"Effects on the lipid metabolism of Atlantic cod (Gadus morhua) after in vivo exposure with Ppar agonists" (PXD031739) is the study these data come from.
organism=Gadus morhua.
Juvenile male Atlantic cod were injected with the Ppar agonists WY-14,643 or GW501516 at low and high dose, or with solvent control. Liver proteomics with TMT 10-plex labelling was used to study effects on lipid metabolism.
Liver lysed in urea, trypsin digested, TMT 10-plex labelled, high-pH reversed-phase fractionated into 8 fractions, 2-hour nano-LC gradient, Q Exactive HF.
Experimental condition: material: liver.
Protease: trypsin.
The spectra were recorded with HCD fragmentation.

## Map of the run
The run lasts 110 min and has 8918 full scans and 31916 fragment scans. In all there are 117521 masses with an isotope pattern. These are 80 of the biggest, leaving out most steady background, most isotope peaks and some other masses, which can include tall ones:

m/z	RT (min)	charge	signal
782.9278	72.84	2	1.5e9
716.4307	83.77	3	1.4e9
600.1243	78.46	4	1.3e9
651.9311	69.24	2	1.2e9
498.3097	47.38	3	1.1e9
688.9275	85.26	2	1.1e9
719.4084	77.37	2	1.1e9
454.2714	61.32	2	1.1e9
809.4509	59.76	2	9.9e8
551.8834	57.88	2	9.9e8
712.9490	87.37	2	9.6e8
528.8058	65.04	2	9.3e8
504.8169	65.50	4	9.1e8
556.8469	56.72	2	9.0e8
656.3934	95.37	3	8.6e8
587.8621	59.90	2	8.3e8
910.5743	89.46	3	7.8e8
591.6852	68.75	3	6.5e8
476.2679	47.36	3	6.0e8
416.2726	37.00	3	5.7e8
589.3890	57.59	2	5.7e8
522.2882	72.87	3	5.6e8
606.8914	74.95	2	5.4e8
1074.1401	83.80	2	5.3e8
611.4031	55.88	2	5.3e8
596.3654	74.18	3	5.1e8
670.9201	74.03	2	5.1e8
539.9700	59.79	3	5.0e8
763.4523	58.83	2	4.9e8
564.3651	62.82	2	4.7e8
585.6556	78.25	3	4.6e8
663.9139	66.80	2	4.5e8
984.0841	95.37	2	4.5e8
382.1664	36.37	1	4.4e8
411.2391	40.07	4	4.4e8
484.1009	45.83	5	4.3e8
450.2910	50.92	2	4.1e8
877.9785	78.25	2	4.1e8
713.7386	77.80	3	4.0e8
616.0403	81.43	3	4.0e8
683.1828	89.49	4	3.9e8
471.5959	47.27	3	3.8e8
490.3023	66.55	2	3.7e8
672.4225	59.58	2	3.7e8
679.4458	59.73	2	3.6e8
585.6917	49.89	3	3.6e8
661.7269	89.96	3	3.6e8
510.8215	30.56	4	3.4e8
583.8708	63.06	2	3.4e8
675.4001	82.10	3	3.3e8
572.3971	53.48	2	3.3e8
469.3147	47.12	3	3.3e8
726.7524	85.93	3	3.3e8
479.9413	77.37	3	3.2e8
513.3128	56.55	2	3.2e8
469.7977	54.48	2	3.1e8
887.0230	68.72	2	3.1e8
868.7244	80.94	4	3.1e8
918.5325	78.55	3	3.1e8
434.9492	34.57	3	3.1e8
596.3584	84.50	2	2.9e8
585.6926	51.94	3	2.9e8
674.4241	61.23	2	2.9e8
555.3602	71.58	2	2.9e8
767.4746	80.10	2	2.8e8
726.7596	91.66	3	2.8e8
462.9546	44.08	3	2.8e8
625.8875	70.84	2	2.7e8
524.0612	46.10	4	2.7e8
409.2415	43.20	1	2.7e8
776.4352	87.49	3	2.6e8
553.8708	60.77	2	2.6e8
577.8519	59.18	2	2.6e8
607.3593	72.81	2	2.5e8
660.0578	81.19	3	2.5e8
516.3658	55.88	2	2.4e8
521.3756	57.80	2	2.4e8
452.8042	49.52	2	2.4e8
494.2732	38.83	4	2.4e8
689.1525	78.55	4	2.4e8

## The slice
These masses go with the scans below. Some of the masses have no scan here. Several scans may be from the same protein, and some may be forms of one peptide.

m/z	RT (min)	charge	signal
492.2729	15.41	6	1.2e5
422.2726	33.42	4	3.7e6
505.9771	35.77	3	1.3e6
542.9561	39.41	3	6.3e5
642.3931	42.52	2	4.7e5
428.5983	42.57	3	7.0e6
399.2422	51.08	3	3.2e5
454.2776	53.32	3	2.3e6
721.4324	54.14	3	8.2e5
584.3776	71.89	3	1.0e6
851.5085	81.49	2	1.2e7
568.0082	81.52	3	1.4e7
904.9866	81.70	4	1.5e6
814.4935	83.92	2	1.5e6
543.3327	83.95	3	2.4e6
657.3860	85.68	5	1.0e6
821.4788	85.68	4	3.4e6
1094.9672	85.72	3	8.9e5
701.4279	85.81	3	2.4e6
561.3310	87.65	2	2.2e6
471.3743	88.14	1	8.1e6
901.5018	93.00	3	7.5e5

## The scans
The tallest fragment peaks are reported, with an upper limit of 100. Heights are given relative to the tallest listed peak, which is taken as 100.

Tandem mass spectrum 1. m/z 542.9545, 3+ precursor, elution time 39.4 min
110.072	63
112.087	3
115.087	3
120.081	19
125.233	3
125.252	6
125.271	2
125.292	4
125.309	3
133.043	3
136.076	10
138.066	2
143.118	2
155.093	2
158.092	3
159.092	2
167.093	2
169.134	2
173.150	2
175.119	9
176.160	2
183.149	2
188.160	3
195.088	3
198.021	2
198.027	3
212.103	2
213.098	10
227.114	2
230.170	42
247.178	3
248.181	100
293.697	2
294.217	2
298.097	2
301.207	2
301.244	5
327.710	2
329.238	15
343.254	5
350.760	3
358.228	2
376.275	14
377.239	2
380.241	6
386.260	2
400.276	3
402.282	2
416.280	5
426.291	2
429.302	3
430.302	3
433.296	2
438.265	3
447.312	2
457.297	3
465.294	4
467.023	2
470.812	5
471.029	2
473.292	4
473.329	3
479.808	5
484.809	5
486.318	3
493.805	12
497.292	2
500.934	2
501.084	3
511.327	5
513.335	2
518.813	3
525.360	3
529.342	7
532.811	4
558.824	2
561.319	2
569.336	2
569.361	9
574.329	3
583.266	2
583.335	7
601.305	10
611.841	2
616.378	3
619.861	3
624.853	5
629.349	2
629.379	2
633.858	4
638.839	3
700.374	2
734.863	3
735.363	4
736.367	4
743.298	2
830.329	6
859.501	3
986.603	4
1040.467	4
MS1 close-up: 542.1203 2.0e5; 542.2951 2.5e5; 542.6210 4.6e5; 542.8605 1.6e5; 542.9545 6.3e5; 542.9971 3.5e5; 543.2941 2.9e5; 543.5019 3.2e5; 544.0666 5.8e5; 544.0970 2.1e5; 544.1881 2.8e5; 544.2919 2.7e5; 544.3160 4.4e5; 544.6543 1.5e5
First choice: [+229.1629]-LSRPLSC[+57.0215]TC[+57.0215]FR via the M+1 peak
Probability: 80%
Labelled peaks: 230.170 tag ion | 120.081 imm(F) | 175.119 y_1 | 569.361 b_3-NH3 | 830.329 y_6 | 343.254 b_1 | 1040.467 y_8 | 158.092 y_1-NH3 | 133.043 imm(C(cam)) | 112.087 imm(R-NH3) | 583.266 y_4 | 293.697 b_3^2 | 743.298 y_5

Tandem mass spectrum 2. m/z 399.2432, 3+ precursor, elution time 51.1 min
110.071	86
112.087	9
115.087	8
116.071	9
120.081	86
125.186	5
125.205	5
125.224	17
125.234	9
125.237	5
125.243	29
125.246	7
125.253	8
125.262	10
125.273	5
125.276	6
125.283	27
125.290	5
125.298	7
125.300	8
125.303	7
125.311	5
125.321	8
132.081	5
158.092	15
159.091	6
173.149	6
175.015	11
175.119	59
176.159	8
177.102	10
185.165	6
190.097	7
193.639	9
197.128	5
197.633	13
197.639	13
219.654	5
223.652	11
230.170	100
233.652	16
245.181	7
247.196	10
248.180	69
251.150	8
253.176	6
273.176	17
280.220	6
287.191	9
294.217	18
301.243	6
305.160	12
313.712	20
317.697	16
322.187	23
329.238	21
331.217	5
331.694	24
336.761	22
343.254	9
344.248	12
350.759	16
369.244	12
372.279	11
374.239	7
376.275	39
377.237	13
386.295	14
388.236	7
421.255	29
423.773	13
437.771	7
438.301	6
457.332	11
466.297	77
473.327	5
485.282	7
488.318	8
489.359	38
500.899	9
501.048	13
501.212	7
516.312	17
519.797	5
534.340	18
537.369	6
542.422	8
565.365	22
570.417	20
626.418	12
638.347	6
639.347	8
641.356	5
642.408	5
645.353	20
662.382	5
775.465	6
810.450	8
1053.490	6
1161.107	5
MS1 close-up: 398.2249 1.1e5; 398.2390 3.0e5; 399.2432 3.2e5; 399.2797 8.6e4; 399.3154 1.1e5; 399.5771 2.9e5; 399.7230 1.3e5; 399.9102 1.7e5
First choice: [+229.1629]-RFEIVFR
Probability: 98%
Labelled peaks: 230.170 tag ion | 120.081 imm(F) | 175.119 y_1 | 421.255 y_3 | 331.694 b_3^2 | 322.187 y_2 | 645.353 b_3-NH3 | 534.340 y_4 | 516.312 b_2-NH3 | 158.092 y_1-NH3 | 305.160 y_2-NH3 | 193.639 b_1^2 | 112.087 imm(R-NH3) | 810.450 y_6 | 388.236 b_4^2 | 437.771 b_5^2 | 775.465 b_4 | 662.382 b_3

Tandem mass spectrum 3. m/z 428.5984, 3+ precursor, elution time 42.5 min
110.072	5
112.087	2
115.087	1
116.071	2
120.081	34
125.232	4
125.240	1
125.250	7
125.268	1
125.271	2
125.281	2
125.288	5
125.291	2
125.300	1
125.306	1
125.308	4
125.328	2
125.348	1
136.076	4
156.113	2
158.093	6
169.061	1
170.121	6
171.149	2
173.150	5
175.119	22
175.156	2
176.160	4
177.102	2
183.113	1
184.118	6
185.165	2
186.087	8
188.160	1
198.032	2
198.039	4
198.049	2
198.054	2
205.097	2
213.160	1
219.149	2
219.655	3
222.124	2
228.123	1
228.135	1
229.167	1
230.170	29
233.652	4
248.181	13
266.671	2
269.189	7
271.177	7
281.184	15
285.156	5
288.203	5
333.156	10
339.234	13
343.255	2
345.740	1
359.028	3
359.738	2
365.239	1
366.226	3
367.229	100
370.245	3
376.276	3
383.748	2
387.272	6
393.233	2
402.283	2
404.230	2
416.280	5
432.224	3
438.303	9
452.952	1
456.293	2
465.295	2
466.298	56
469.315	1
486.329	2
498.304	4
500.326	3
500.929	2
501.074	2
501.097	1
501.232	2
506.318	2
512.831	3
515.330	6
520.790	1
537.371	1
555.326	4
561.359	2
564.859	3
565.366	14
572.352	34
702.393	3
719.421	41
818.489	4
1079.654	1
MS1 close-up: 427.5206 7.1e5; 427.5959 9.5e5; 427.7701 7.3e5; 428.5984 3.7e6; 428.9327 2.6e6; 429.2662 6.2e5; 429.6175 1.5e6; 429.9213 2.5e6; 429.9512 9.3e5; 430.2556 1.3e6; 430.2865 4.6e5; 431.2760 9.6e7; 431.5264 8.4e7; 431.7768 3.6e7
First choice: [+229.1629]-HVVFGQVLR
Probability: 99%
Labelled peaks: 367.229 b_1 | 466.298 b_2 | 719.421 y_6 | 120.081 imm(F) | 572.352 y_5 | 230.170 tag ion | 175.119 y_1 | 565.366 b_3 | 339.234 a_1 | 333.156 int. FGQ | 438.303 a_2 | 186.087 int. GQ | 271.177 y_2-NH3 | 387.272 y_3 | 184.118 b_1^2 | 515.330 y_4 | 158.093 y_1-NH3 | 288.203 y_2 | 110.072 imm(H) | 285.156 int. GQV | 818.489 y_7 | 498.304 y_4-NH3 | 233.652 b_2^2 | 370.245 y_3-NH3 | 432.224 int. VFGQ | 702.393 y_6-NH3 | 205.097 int. FG | 185.165 int. VL-CO | 177.102 int. FG-CO | 112.087 imm(R-NH3) | 213.160 int. VL | 228.135 int. QV | 537.371 a_3

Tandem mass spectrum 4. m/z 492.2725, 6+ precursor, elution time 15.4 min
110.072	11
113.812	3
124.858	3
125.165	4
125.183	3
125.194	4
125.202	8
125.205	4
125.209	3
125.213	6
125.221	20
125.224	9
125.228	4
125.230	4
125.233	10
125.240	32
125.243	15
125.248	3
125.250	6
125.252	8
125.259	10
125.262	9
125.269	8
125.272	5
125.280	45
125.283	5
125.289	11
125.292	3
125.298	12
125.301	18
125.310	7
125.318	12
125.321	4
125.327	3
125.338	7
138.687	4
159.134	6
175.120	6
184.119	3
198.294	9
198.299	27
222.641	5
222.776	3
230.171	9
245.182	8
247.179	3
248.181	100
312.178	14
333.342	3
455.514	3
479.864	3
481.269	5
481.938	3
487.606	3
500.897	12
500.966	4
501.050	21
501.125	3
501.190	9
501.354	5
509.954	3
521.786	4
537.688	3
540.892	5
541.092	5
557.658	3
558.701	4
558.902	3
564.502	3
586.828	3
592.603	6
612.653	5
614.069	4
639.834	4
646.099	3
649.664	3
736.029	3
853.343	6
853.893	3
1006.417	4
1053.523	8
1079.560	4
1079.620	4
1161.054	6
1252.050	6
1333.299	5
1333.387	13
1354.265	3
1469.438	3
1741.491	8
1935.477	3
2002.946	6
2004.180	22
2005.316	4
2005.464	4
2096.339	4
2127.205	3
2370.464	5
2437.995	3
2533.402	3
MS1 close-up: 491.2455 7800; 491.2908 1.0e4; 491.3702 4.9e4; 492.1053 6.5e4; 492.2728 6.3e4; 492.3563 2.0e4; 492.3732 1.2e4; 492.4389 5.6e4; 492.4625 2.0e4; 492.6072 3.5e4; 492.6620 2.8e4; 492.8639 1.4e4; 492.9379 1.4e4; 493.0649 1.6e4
First choice: no peptide assigned

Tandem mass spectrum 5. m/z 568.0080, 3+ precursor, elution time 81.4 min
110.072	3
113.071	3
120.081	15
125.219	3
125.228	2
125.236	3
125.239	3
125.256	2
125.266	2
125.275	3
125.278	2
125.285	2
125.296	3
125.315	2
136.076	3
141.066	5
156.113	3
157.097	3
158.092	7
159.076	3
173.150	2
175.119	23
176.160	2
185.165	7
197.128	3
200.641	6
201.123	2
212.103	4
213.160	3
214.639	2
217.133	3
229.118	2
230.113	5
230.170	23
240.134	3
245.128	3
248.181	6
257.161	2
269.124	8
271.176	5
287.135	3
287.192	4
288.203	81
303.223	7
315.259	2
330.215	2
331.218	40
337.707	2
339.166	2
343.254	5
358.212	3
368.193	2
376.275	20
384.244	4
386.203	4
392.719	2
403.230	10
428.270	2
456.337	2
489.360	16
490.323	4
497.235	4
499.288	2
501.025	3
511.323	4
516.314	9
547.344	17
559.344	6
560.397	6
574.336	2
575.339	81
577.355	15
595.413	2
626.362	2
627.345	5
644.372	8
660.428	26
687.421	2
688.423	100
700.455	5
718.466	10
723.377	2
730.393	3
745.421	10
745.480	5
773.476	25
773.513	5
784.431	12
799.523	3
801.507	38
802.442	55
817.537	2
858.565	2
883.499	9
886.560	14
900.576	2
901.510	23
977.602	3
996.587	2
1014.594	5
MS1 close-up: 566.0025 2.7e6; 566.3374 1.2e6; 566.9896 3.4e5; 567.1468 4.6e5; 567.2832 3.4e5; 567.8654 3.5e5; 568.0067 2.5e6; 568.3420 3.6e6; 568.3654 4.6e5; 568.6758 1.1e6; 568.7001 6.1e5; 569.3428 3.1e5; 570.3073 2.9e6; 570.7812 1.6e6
First choice: [+229.1629]-TPFLLVGTQIDLR
Probability: 99%
Labelled peaks: 688.423 b_4 | 575.339 b_3 | 288.203 y_2 | 802.442 y_7 | 331.218 b_1 | 801.507 b_5 | 660.428 a_4 | 230.170 tag ion | 175.119 y_1 | 901.510 y_8 | 547.344 a_3 | 120.081 imm(F) | 784.431 y_7-H2O | 745.421 y_6 | 403.230 y_3 | 516.314 y_4 | 883.499 y_8-H2O | 644.372 y_5 | 269.124 int. GTQ-H2O | 303.223 a_1 | 185.165 int. LV-CO | 158.092 y_1-NH3 | 141.066 int. GT-H2O | 271.176 y_2-NH3 | 773.513 a_5 | 230.113 int. TQ | 627.345 y_5-NH3 | 1014.594 y_9 | 212.103 int. TQ-H2O | 386.203 y_3-NH3 | 245.128 int. PF | 358.212 int. PFL | 287.135 int. GTQ | 213.160 int. LV | 157.097 int. VG | 159.076 int. GT | 217.133 int. PF-CO | 499.288 y_4-NH3 | 900.576 b_6 | 229.118 int. ID | 392.719 y_7-H2O^2 | 201.123 int. ID-CO | 428.270 b_2 | 996.587 y_9-H2O | 626.362 y_5-H2O

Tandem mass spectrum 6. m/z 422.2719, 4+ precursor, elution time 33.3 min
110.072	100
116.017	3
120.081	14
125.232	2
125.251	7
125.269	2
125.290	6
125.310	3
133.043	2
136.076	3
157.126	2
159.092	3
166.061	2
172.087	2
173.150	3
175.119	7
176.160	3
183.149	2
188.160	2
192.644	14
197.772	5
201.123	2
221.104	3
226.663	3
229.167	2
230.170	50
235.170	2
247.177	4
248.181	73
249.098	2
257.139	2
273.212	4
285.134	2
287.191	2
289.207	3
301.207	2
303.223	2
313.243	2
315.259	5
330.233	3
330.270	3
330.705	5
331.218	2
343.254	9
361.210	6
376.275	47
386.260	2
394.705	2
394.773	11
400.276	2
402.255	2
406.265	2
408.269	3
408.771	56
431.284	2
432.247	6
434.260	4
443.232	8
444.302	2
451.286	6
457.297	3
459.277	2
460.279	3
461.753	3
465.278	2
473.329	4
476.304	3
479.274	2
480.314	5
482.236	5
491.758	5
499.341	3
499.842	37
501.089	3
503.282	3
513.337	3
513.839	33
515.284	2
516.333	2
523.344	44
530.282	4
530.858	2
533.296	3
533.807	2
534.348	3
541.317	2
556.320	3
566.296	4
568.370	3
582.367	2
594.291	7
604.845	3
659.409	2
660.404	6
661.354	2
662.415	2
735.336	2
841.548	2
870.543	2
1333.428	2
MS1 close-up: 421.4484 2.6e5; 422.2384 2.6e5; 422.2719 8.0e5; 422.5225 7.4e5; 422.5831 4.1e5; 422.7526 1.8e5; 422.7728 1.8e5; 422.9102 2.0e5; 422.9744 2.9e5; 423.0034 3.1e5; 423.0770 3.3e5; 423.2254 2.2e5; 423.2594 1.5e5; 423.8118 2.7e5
First choice: [+229.1629]-ATGK[+229.1629]PLHFK[+229.1629]
Probability: 99%
Labelled peaks: 110.072 imm(H) | 408.771 b_4^2 | 230.170 tag ion | 376.275 y_1 | 523.344 y_2 | 513.839 b_6^2 | 120.081 imm(F) | 660.404 y_3 | 330.705 y_3^2 | 273.212 a_1 | 457.297 b_5^2 | 257.139 int. HF-CO | 431.284 a_3 | 459.277 b_3 | 301.207 b_1 | 516.333 int. TGK[+229.1629] | 402.255 b_2 | 870.543 y_5 | 582.367 b_7^2 | 285.134 int. HF

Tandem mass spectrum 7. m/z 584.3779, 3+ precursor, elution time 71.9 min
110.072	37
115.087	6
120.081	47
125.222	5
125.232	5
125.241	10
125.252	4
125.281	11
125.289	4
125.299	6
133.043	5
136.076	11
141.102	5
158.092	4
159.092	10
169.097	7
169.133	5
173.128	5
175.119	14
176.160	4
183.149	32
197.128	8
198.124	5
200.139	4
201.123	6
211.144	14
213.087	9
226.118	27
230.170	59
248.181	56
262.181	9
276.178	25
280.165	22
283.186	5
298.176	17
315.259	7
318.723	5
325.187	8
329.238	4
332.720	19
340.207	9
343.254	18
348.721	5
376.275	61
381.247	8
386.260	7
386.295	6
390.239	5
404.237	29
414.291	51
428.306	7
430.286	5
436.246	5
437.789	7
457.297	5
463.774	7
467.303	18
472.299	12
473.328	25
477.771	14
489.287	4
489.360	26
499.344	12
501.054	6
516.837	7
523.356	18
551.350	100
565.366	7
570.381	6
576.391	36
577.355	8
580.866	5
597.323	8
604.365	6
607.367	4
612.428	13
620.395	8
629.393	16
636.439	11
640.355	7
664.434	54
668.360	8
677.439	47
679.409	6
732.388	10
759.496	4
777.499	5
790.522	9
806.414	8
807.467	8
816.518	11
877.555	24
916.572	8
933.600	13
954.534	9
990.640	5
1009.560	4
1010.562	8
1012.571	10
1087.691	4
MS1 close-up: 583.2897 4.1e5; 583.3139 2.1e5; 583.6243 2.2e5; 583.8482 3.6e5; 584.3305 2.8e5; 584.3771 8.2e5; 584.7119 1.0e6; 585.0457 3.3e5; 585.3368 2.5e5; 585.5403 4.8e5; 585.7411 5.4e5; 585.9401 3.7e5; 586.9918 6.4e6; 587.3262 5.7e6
First choice: [+229.1629]-LAHLPLSLTSLK[+229.1629]
Probability: 99%
Labelled peaks: 551.350 b_3 | 376.275 y_1 | 230.170 tag ion | 664.434 b_4 | 414.291 b_2 | 677.439 y_4 | 110.072 imm(H) | 576.391 y_3 | 183.149 int. LP-CO | 489.360 y_2 | 276.178 b_3^2 | 877.555 y_6 | 280.165 int. PLS-H2O | 332.720 b_4^2 | 523.356 a_3 | 343.254 b_1 | 298.176 int. PLS | 211.144 int. LP | 472.299 b_7-H2O^2 | 636.439 a_4 | 790.522 y_5 | 381.247 b_5^2 | 437.789 b_6^2 | 315.259 a_1 | 201.123 int. LS | 386.295 a_2 | 173.128 int. LS-CO | 990.640 y_7 | 1087.691 y_8

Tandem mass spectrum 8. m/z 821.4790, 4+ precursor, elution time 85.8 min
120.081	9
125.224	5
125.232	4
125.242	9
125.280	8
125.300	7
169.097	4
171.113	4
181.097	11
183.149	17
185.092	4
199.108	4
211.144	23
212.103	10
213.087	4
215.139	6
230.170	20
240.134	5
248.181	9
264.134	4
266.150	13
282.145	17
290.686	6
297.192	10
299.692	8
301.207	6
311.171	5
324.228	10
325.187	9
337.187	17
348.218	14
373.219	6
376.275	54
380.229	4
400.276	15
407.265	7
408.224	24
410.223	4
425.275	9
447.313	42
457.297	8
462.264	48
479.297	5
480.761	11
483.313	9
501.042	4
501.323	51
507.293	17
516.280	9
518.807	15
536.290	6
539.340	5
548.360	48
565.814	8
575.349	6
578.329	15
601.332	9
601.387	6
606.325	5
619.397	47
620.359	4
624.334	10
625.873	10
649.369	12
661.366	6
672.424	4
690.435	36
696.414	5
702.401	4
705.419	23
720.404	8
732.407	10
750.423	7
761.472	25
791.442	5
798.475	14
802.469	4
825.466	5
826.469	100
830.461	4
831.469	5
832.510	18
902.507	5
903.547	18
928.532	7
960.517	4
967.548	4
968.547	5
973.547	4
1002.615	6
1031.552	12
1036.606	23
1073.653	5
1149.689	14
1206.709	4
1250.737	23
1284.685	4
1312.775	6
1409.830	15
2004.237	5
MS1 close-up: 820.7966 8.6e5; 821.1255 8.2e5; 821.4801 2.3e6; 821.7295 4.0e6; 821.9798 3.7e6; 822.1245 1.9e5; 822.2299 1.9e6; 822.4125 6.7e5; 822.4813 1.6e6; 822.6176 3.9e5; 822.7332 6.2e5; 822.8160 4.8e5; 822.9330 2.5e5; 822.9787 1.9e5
First choice: [+229.1629]-AVTPPMPLLTPTTPGGLPPAAAVAAAAATAK[+229.1629]
Probability: 99%
Labelled peaks: 826.469 b_6 | 376.275 y_1 | 501.323 b_3 | 548.360 y_3 | 619.397 y_4 | 447.313 y_2 | 690.435 y_5 | 761.472 y_6 | 408.224 int. PPAAA | 1250.737 b_10 | 705.419 y_14^2 | 1036.606 b_8 | 211.144 int. PL | 230.170 tag ion | 903.547 y_8 | 832.510 y_7 | 337.187 int. PPAA | 183.149 int. PL-CO | 507.293 int. PPAAAV | 400.276 b_2 | 1409.830 y_14 | 798.475 a_6 | 1149.689 b_9 | 266.150 int. PPA | 181.097 int. TP-H2O | 324.228 int. PLL | 212.103 int. PGG | 483.313 b_3-H2O | 425.275 int. PLLT | 325.187 int. PGGL | 1002.615 y_9 | 1312.775 y_13 | 301.207 b_1 | 536.290 int. PPMPL | 215.139 int. LT | 601.387 y_4-H2O | 1073.653 y_10 | 311.171 int. PAAA | 696.414 y_14-H2O^2 | 240.134 int. PAA | 171.113 int. GL | 199.108 int. TP | 672.424 y_5-H2O | 169.097 int. PA

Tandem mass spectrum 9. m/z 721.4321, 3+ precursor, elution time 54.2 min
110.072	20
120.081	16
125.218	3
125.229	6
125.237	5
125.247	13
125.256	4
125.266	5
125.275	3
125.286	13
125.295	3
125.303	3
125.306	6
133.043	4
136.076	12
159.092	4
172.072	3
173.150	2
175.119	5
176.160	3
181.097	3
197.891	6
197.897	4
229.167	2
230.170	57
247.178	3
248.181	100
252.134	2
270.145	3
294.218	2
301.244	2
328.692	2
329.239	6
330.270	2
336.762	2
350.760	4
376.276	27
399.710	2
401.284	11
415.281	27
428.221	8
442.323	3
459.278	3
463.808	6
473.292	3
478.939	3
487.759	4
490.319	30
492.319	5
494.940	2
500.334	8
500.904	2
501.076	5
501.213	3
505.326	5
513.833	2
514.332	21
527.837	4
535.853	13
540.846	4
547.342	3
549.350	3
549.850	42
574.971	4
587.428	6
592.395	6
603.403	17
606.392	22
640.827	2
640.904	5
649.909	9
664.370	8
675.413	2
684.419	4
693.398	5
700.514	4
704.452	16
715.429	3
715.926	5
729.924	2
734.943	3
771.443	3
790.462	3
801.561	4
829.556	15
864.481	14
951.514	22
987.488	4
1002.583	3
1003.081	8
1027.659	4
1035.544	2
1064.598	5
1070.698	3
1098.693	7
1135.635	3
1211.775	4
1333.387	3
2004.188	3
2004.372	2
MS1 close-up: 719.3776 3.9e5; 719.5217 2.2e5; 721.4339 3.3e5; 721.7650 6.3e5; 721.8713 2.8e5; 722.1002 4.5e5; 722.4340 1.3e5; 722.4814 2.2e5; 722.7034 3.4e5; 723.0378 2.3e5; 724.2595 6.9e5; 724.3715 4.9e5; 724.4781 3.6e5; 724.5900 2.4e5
First choice: [+229.1629]-K[+229.1629]LEPTALSC[+57.0215]TLNK[+229.1629]
Probability: 99%
Labelled peaks: 230.170 tag ion | 549.850 b_6^2 | 490.319 y_2 | 376.276 y_1 | 415.281 b_3^2 | 606.392 b_7^2 | 951.514 y_6 | 514.332 b_5^2 | 603.403 y_3 | 704.452 y_4 | 829.556 b_3 | 864.481 y_5 | 649.909 b_8^2 | 1098.693 b_6 | 463.808 b_4^2 | 587.428 b_1 | 1064.598 y_7 | 640.904 b_8-H2O^2 | 505.326 b_5-H2O^2 | 540.846 b_6-H2O^2 | 350.760 b_2^2 | 700.514 b_2 | 1027.659 b_5 | 133.043 imm(C(cam)) | 801.561 a_3 | 1211.775 b_7 | 715.429 precursor-H2O^3 | 1135.635 y_8 | 771.443 b_10-H2O^2 | 1070.698 a_6 | 473.292 y_2-NH3 | 270.145 int. PTA | 294.218 b_1^2 | 729.924 b_9^2 | 252.134 int. PTA-H2O

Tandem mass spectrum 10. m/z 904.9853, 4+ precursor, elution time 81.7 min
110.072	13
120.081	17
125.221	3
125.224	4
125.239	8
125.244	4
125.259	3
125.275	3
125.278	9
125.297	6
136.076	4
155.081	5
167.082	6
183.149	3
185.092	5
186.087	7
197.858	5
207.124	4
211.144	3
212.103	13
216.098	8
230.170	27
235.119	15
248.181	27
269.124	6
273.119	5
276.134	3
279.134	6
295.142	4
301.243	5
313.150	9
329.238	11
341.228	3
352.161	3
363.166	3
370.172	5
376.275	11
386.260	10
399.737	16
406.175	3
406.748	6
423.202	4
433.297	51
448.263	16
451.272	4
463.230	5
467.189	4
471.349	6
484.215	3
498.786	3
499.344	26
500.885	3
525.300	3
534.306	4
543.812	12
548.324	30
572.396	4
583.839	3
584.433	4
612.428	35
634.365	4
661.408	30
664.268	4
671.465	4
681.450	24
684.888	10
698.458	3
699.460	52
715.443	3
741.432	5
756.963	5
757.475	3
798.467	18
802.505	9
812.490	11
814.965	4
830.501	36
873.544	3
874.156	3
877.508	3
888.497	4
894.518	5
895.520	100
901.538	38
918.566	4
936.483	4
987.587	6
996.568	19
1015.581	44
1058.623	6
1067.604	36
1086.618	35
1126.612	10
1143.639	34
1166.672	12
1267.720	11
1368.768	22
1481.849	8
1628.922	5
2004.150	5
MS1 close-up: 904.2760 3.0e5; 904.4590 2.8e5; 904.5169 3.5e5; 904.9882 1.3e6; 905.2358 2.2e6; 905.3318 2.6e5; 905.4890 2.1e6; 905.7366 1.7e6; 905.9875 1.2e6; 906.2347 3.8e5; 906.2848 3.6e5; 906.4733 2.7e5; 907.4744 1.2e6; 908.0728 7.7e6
First choice: [+229.1629]-VGLLSMANAGPNTNGSQFFITTVATPHLDGK[+229.1629]
Probability: 99%
Labelled peaks: 895.520 y_6 | 699.460 b_5 | 433.297 y_2 | 1015.581 b_8 | 901.538 b_7 | 1067.604 y_8 | 830.501 b_6 | 612.428 b_4 | 1086.618 b_9 | 1143.639 b_10 | 661.408 y_4 | 548.324 y_3 | 230.170 tag ion | 499.344 b_3 | 681.450 b_5-H2O | 1368.768 y_11 | 996.568 y_7 | 798.467 y_5 | 120.081 imm(F) | 448.263 y_6^2 | 399.737 y_5^2 | 235.119 int. PH | 212.103 int. PN | 110.072 imm(H) | 1166.672 y_9 | 1267.720 y_10 | 376.275 y_1 | 329.238 b_1 | 812.490 b_6-H2O | 684.888 y_11^2 | 386.260 b_2 | 1126.612 b_10-NH3 | 313.150 int. PNT | 802.505 a_6 | 1481.849 y_12 | 216.098 int. NT | 186.087 int. AN | 471.349 a_3 | 987.587 a_8 | 269.124 int. GPN | 1058.623 a_9 | 1628.922 y_13 | 741.432 y_12^2 | 463.230 int. PHLD | 273.119 int. TNG | 370.172 int. GPNT | 155.081 int. GP | 301.243 a_1 | 584.433 a_4 | 295.142 int. FF | 814.965 y_13^2 | 423.202 int. QFF | 634.365 y_10^2 | 888.497 y_14^2 | 534.306 y_8^2 | 207.124 int. PH-CO | 671.465 a_5 | 525.300 y_8-H2O^2 | 484.215 int. PNTNG | 276.134 int. QF | 498.786 y_7^2 | 877.508 y_6-H2O | 873.544 a_7 | 363.166 int. SQF | 583.839 y_9^2

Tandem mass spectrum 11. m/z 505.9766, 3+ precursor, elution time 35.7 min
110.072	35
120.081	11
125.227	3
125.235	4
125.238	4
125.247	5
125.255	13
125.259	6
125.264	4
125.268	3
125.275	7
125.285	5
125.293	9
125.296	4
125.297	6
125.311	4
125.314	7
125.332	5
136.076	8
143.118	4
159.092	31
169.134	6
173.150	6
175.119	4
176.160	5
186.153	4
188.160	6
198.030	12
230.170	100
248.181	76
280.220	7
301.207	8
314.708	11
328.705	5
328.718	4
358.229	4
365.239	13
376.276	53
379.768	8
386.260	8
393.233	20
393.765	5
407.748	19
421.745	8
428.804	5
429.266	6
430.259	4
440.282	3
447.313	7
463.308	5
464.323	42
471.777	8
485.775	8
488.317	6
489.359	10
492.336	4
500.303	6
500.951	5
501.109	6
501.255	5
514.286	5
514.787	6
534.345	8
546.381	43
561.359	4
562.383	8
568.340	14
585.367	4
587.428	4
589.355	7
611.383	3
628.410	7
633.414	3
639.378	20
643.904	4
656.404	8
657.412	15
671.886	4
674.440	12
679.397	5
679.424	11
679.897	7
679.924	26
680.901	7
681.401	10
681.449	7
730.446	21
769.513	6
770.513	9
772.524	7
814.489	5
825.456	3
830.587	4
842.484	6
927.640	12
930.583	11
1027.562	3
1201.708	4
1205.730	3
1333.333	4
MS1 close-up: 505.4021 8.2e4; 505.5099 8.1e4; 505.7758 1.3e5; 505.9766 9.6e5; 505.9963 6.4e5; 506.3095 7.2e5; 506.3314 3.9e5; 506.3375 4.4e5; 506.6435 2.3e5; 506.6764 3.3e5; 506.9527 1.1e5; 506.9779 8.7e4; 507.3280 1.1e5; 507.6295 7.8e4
First choice: [+229.1629]-RAQAWQGLK[+229.1629]
Probability: 99%
Labelled peaks: 230.170 tag ion | 376.276 y_1 | 546.381 y_3 | 159.092 imm(W) | 639.378 b_4-NH3 | 657.412 y_4-NH3 | 568.340 b_3-NH3 | 674.440 y_4 | 489.359 y_2 | 485.775 b_6^2 | 656.404 b_4 | 421.745 b_5^2 | 628.410 a_4 | 842.484 b_5 | 500.303 precursor-NH3^3 | 514.787 b_7^2 13C | 514.286 b_7^2 | 328.705 b_4^2 | 814.489 a_5 | 585.367 b_3 | 1027.562 b_7 | 825.456 b_5-NH3 | 440.282 b_2-NH3

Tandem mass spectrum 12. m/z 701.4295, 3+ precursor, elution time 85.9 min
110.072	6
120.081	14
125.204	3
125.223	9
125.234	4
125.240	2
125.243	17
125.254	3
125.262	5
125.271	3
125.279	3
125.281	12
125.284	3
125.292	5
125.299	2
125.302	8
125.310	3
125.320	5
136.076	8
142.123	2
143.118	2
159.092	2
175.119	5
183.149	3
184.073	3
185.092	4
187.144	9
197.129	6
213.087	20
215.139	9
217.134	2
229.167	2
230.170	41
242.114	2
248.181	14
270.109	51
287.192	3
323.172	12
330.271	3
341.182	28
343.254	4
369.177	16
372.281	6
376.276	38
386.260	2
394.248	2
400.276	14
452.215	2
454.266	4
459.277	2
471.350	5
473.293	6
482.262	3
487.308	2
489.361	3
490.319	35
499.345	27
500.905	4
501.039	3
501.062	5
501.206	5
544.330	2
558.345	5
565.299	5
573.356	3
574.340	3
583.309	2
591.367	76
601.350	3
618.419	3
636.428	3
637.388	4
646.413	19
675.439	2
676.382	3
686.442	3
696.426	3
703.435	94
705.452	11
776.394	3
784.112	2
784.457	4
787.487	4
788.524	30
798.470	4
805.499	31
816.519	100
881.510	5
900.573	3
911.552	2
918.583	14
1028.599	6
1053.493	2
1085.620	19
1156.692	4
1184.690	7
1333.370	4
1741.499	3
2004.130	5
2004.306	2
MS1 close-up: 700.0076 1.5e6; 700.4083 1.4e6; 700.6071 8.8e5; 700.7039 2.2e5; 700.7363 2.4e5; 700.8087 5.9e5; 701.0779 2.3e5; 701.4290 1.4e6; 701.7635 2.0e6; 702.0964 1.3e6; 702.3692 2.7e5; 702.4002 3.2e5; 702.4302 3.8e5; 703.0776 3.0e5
First choice: [+229.1629]-GLVFGIPDGVLTLTNK[+229.1629]
Probability: 90%
Labelled peaks: 816.519 b_6 | 703.435 b_5 | 591.367 y_3 | 270.109 int. PDG | 230.170 tag ion | 376.276 y_1 | 490.319 y_2 | 805.499 y_5 | 788.524 a_6 | 499.345 b_3 | 213.087 int. PD | 1085.620 b_9 | 646.413 b_4 | 369.177 int. PDGV | 120.081 imm(F) | 400.276 b_2 | 918.583 y_6 | 187.144 int. LT-CO | 215.139 int. LT | 1184.690 b_10 | 372.281 a_2 | 1028.599 b_8 | 197.129 int. LT-H2O | 473.293 y_2-NH3 | 471.350 a_3 | 185.092 int. PD-CO | 1156.692 a_10 | 787.487 y_5-H2O | 482.262 int. PDGVL | 287.192 b_1 | 900.573 y_6-H2O | 573.356 y_3-H2O | 618.419 a_4 | 686.442 y_4-H2O | 574.340 y_3-NH3 | 675.439 a_5 | 394.248 y_5-H2O^2 | 583.309 int. PDGVLT

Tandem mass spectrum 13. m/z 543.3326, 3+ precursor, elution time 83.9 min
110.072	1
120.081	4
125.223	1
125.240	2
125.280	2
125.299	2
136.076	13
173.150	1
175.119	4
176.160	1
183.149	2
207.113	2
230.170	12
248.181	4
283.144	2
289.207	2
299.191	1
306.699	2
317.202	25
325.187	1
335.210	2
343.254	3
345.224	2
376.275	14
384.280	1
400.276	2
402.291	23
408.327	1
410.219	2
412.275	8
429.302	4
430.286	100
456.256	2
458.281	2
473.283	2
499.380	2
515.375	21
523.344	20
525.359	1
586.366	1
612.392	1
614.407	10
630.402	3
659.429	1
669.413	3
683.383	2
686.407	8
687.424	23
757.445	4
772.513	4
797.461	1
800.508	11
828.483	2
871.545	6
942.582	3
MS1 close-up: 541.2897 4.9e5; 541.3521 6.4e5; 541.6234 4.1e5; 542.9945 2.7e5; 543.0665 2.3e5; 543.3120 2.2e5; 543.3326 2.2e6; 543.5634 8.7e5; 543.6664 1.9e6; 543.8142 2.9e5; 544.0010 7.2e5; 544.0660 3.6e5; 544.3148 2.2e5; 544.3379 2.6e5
First choice: [+229.1629]-LSISGLAAYFK[+229.1629]
Probability: 99%
Labelled peaks: 430.286 b_2 | 402.291 a_2 | 687.424 b_5 | 515.375 a_3 | 523.344 y_2 | 376.275 y_1 | 136.076 imm(Y) | 230.170 tag ion | 800.508 b_6 | 686.407 y_3 | 412.275 b_2-H2O | 871.545 b_7 | 120.081 imm(F) | 757.445 y_4 | 772.513 a_6 | 942.582 b_8 | 630.402 b_4 | 669.413 b_5-H2O | 343.254 b_1 | 828.483 y_5 | 612.392 b_4-H2O | 525.359 b_3-H2O | 659.429 a_5

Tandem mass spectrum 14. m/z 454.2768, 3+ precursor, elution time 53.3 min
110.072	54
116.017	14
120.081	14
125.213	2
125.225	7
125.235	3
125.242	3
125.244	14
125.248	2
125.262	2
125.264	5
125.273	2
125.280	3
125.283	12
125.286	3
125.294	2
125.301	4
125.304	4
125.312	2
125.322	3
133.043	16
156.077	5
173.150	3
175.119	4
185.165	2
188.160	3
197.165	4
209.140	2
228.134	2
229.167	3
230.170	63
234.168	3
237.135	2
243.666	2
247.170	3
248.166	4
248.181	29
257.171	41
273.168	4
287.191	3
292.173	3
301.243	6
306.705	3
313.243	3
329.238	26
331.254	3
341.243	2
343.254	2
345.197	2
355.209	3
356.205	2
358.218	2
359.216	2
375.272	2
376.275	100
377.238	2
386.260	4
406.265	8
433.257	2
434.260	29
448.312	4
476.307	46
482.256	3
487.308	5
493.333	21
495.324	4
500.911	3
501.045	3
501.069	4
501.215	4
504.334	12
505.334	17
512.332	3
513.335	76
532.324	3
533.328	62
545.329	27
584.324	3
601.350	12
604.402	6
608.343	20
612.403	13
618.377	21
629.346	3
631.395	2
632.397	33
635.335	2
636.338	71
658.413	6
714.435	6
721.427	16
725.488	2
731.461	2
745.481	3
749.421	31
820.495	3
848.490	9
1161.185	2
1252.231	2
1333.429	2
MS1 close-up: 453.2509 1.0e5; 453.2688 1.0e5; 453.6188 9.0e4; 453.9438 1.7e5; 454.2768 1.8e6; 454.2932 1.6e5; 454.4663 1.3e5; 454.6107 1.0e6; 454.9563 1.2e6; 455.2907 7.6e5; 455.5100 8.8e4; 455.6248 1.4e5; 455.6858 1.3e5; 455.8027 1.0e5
First choice: [+229.1629]-VFC[+57.0215]LVHK[+229.1629]
Probability: 99%
Labelled peaks: 376.275 y_1 | 513.335 y_2 | 636.338 b_3 | 230.170 tag ion | 110.072 imm(H) | 476.307 b_2 | 257.171 y_2^2 | 749.421 b_4 | 329.238 b_1 | 608.343 a_3 | 133.043 imm(C(cam)) | 721.427 a_4 | 120.081 imm(F) | 612.403 y_3 | 848.490 b_5 | 301.243 a_1 | 495.324 y_2-H2O | 448.312 a_2 | 820.495 a_5 | 306.705 y_3^2 | 725.488 y_4 | 209.140 int. VH-CO | 237.135 int. VH

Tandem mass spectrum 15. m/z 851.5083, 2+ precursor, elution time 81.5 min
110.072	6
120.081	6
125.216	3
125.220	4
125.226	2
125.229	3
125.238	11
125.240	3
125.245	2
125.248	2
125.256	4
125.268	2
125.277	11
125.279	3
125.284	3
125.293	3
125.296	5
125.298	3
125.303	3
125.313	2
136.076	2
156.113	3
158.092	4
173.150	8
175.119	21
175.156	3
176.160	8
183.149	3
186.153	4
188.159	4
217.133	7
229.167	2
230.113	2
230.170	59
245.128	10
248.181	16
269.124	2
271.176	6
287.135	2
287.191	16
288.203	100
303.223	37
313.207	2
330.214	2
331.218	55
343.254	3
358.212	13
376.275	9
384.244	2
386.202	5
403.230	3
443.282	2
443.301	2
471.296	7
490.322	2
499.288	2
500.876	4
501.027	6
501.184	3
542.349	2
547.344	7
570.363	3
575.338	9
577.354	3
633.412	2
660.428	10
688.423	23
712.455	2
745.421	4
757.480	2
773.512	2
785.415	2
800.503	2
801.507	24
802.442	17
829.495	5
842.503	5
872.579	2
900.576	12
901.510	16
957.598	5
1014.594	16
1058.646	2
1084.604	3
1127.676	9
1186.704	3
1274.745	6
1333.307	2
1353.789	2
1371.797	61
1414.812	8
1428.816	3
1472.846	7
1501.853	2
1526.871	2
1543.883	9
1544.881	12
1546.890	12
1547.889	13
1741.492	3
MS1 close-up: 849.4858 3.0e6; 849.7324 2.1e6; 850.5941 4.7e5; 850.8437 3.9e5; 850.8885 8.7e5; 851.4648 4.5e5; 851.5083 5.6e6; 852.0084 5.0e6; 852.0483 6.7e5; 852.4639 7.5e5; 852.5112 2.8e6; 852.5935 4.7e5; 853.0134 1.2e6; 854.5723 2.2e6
The same neutral mass as scan 5, in a different charge state and at about the same time. The peaks in common include that scan's b_6, y_1, y_2, y_3, y_6, y_7, y_8 and y_9.
First choice: [+229.1629]-TPFLLVGTQIDLR
Probability: 99%
Labelled peaks: 288.203 y_2 | 1371.797 y_12 | 230.170 tag ion | 331.218 b_1 | 303.223 a_1 | 801.507 b_5 | 688.423 b_4 | 175.119 y_1 | 802.442 y_7 | 1014.594 y_9 | 901.510 y_8 | 358.212 int. PFL | 900.576 b_6 | 245.128 int. PF | 660.428 a_4 | 575.338 b_3 | 1127.676 y_10 | 1414.812 b_11 | 217.133 int. PF-CO | 547.344 a_3 | 471.296 int. PFLL | 271.176 y_2-NH3 | 1274.745 y_11 | 120.081 imm(F) | 842.503 precursor-H2O^2 | 386.202 y_3-NH3 | 957.598 b_7 | 158.092 y_1-NH3 | 745.421 y_6 | 570.363 int. PFLLV | 1186.704 b_9 | 403.230 y_3 | 773.512 a_5 | 1353.789 y_12-H2O | 269.124 int. GTQ-H2O | 785.415 y_7-NH3 | 499.288 y_4-NH3 | 230.113 int. TQ | 1058.646 b_8 | 872.579 a_6 | 287.135 int. GTQ

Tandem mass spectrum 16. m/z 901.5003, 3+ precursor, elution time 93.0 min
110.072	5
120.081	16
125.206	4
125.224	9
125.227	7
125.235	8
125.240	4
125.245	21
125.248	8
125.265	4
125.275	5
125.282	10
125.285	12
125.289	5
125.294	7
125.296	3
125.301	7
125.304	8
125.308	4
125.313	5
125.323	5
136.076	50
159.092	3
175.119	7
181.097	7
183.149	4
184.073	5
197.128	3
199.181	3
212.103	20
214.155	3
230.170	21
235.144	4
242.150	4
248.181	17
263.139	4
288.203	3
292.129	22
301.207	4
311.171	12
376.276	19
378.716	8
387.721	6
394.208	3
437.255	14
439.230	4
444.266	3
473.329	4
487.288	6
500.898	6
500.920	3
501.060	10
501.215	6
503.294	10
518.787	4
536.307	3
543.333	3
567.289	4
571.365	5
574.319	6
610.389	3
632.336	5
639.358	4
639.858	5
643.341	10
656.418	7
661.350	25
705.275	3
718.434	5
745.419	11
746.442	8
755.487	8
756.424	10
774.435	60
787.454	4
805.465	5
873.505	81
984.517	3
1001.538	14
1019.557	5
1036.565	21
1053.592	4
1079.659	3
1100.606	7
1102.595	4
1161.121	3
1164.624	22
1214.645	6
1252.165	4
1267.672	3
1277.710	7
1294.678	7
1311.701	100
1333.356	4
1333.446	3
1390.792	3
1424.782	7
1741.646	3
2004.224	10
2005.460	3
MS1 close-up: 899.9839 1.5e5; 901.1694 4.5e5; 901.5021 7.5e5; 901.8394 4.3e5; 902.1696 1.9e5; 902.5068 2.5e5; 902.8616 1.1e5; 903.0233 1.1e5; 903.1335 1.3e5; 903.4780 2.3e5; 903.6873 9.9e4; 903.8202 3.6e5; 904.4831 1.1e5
First choice: [+229.1629]-AWSSIVYQLIPNVQQLETNLR via the M+1 peak
Probability: 99%
Labelled peaks: 1311.701 y_11 | 873.505 b_6 | 774.435 b_5 | 136.076 imm(Y) | 661.350 b_4 | 1164.624 b_8 | 292.129 int. YQ | 230.170 tag ion | 1036.565 b_7 | 212.103 int. PN | 1001.538 y_8 | 311.171 int. PNV | 745.419 y_6 | 756.424 b_5-H2O | 503.294 y_4 | 643.341 b_4-H2O | 746.442 a_5 | 1294.678 y_11-NH3 | 175.119 y_1 | 1424.782 y_12 | 1277.710 b_9 | 1100.606 y_9 | 1214.645 y_10 | 487.288 b_2 | 574.319 b_3 | 632.336 y_5 | 235.144 int. VY-CO | 439.230 int. PNVQ | 263.139 int. VY | 301.207 b_1 | 242.150 int. QL | 567.289 int. PNVQQ | 288.203 y_2 | 214.155 int. QL-CO | 159.092 imm(W) | 1390.792 b_10 | 984.517 y_8-NH3

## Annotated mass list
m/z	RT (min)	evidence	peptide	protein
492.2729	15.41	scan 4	no label	-
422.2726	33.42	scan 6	[+229.1629]-ATGK[+229.1629]PLHFK[+229.1629]	PPID
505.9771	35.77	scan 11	[+229.1629]-RAQAWQGLK[+229.1629]	PPID
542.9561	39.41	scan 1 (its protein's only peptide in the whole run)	[+229.1629]-LSRPLSC[+57.0215]TC[+57.0215]FR via the M+1 peak (uncertain)	rraga, if the peptide is right (rests on one peptide)
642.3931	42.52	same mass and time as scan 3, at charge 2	[+229.1629]-HVVFGQVLR	PPID
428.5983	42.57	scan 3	[+229.1629]-HVVFGQVLR	PPID
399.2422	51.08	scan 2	[+229.1629]-RFEIVFR	Heparan sulfate proteoglycan 2 (A0A8C5CHM1)
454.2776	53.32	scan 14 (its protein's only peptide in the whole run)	[+229.1629]-VFC[+57.0215]LVHK[+229.1629]	rraga (rests on one peptide)
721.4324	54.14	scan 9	[+229.1629]-K[+229.1629]LEPTALSC[+57.0215]TLNK[+229.1629]	PPID
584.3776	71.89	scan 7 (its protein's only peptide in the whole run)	[+229.1629]-LAHLPLSLTSLK[+229.1629]	LRRC1 (rests on one peptide)
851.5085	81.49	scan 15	[+229.1629]-TPFLLVGTQIDLR	Cell division control protein 42 homolog (A0A8C5BE07)
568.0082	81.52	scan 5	[+229.1629]-TPFLLVGTQIDLR	Cell division control protein 42 homolog (A0A8C5BE07)
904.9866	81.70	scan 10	[+229.1629]-VGLLSMANAGPNTNGSQFFITTVATPHLDGK[+229.1629]	PPID
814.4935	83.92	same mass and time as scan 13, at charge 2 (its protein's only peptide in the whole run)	[+229.1629]-LSISGLAAYFK[+229.1629]	Pentraxin (PTX) domain-containing protein (A0A8C5FKW8) (rests on one peptide)
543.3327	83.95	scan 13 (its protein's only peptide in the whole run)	[+229.1629]-LSISGLAAYFK[+229.1629]	Pentraxin (PTX) domain-containing protein (A0A8C5FKW8) (rests on one peptide)
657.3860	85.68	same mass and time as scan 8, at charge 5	[+229.1629]-AVTPPMPLLTPTTPGGLPPAAAVAAAAATAK[+229.1629]	puf60b
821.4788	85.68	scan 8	[+229.1629]-AVTPPMPLLTPTTPGGLPPAAAVAAAAATAK[+229.1629]	puf60b
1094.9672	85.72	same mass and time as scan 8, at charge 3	[+229.1629]-AVTPPMPLLTPTTPGGLPPAAAVAAAAATAK[+229.1629]	puf60b
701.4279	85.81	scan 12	[+229.1629]-GLVFGIPDGVLTLTNK[+229.1629]	Heparan sulfate proteoglycan 2 (A0A8C5CHM1)
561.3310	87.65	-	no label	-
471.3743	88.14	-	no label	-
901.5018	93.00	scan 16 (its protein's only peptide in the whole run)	[+229.1629]-AWSSIVYQLIPNVQQLETNLR via the M+1 peak	rraga (rests on one peptide)

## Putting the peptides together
- Scans 2 and 12: 2 peptides of Heparan sulfate proteoglycan 2 (A0A8C5CHM1). These scans cover residues 417-432 and 1349-1355 of its 3356 residues.
- Scans 3, 6, 9, 10 and 11: 5 peptides of Peptidyl-prolyl cis-trans isomerase D (PPID, A0A8C5AMU5). These scans cover residues 61-69, 115-154, 269-281 and 315-323 of its 392 residues.
- Scans 14 and 16: 2 peptides of Ras-related GTP-binding protein (rraga, A0A8C5CV50). These scans cover residues 124-130 and 174-194 of its 317 residues. Scan 1 may belong here too.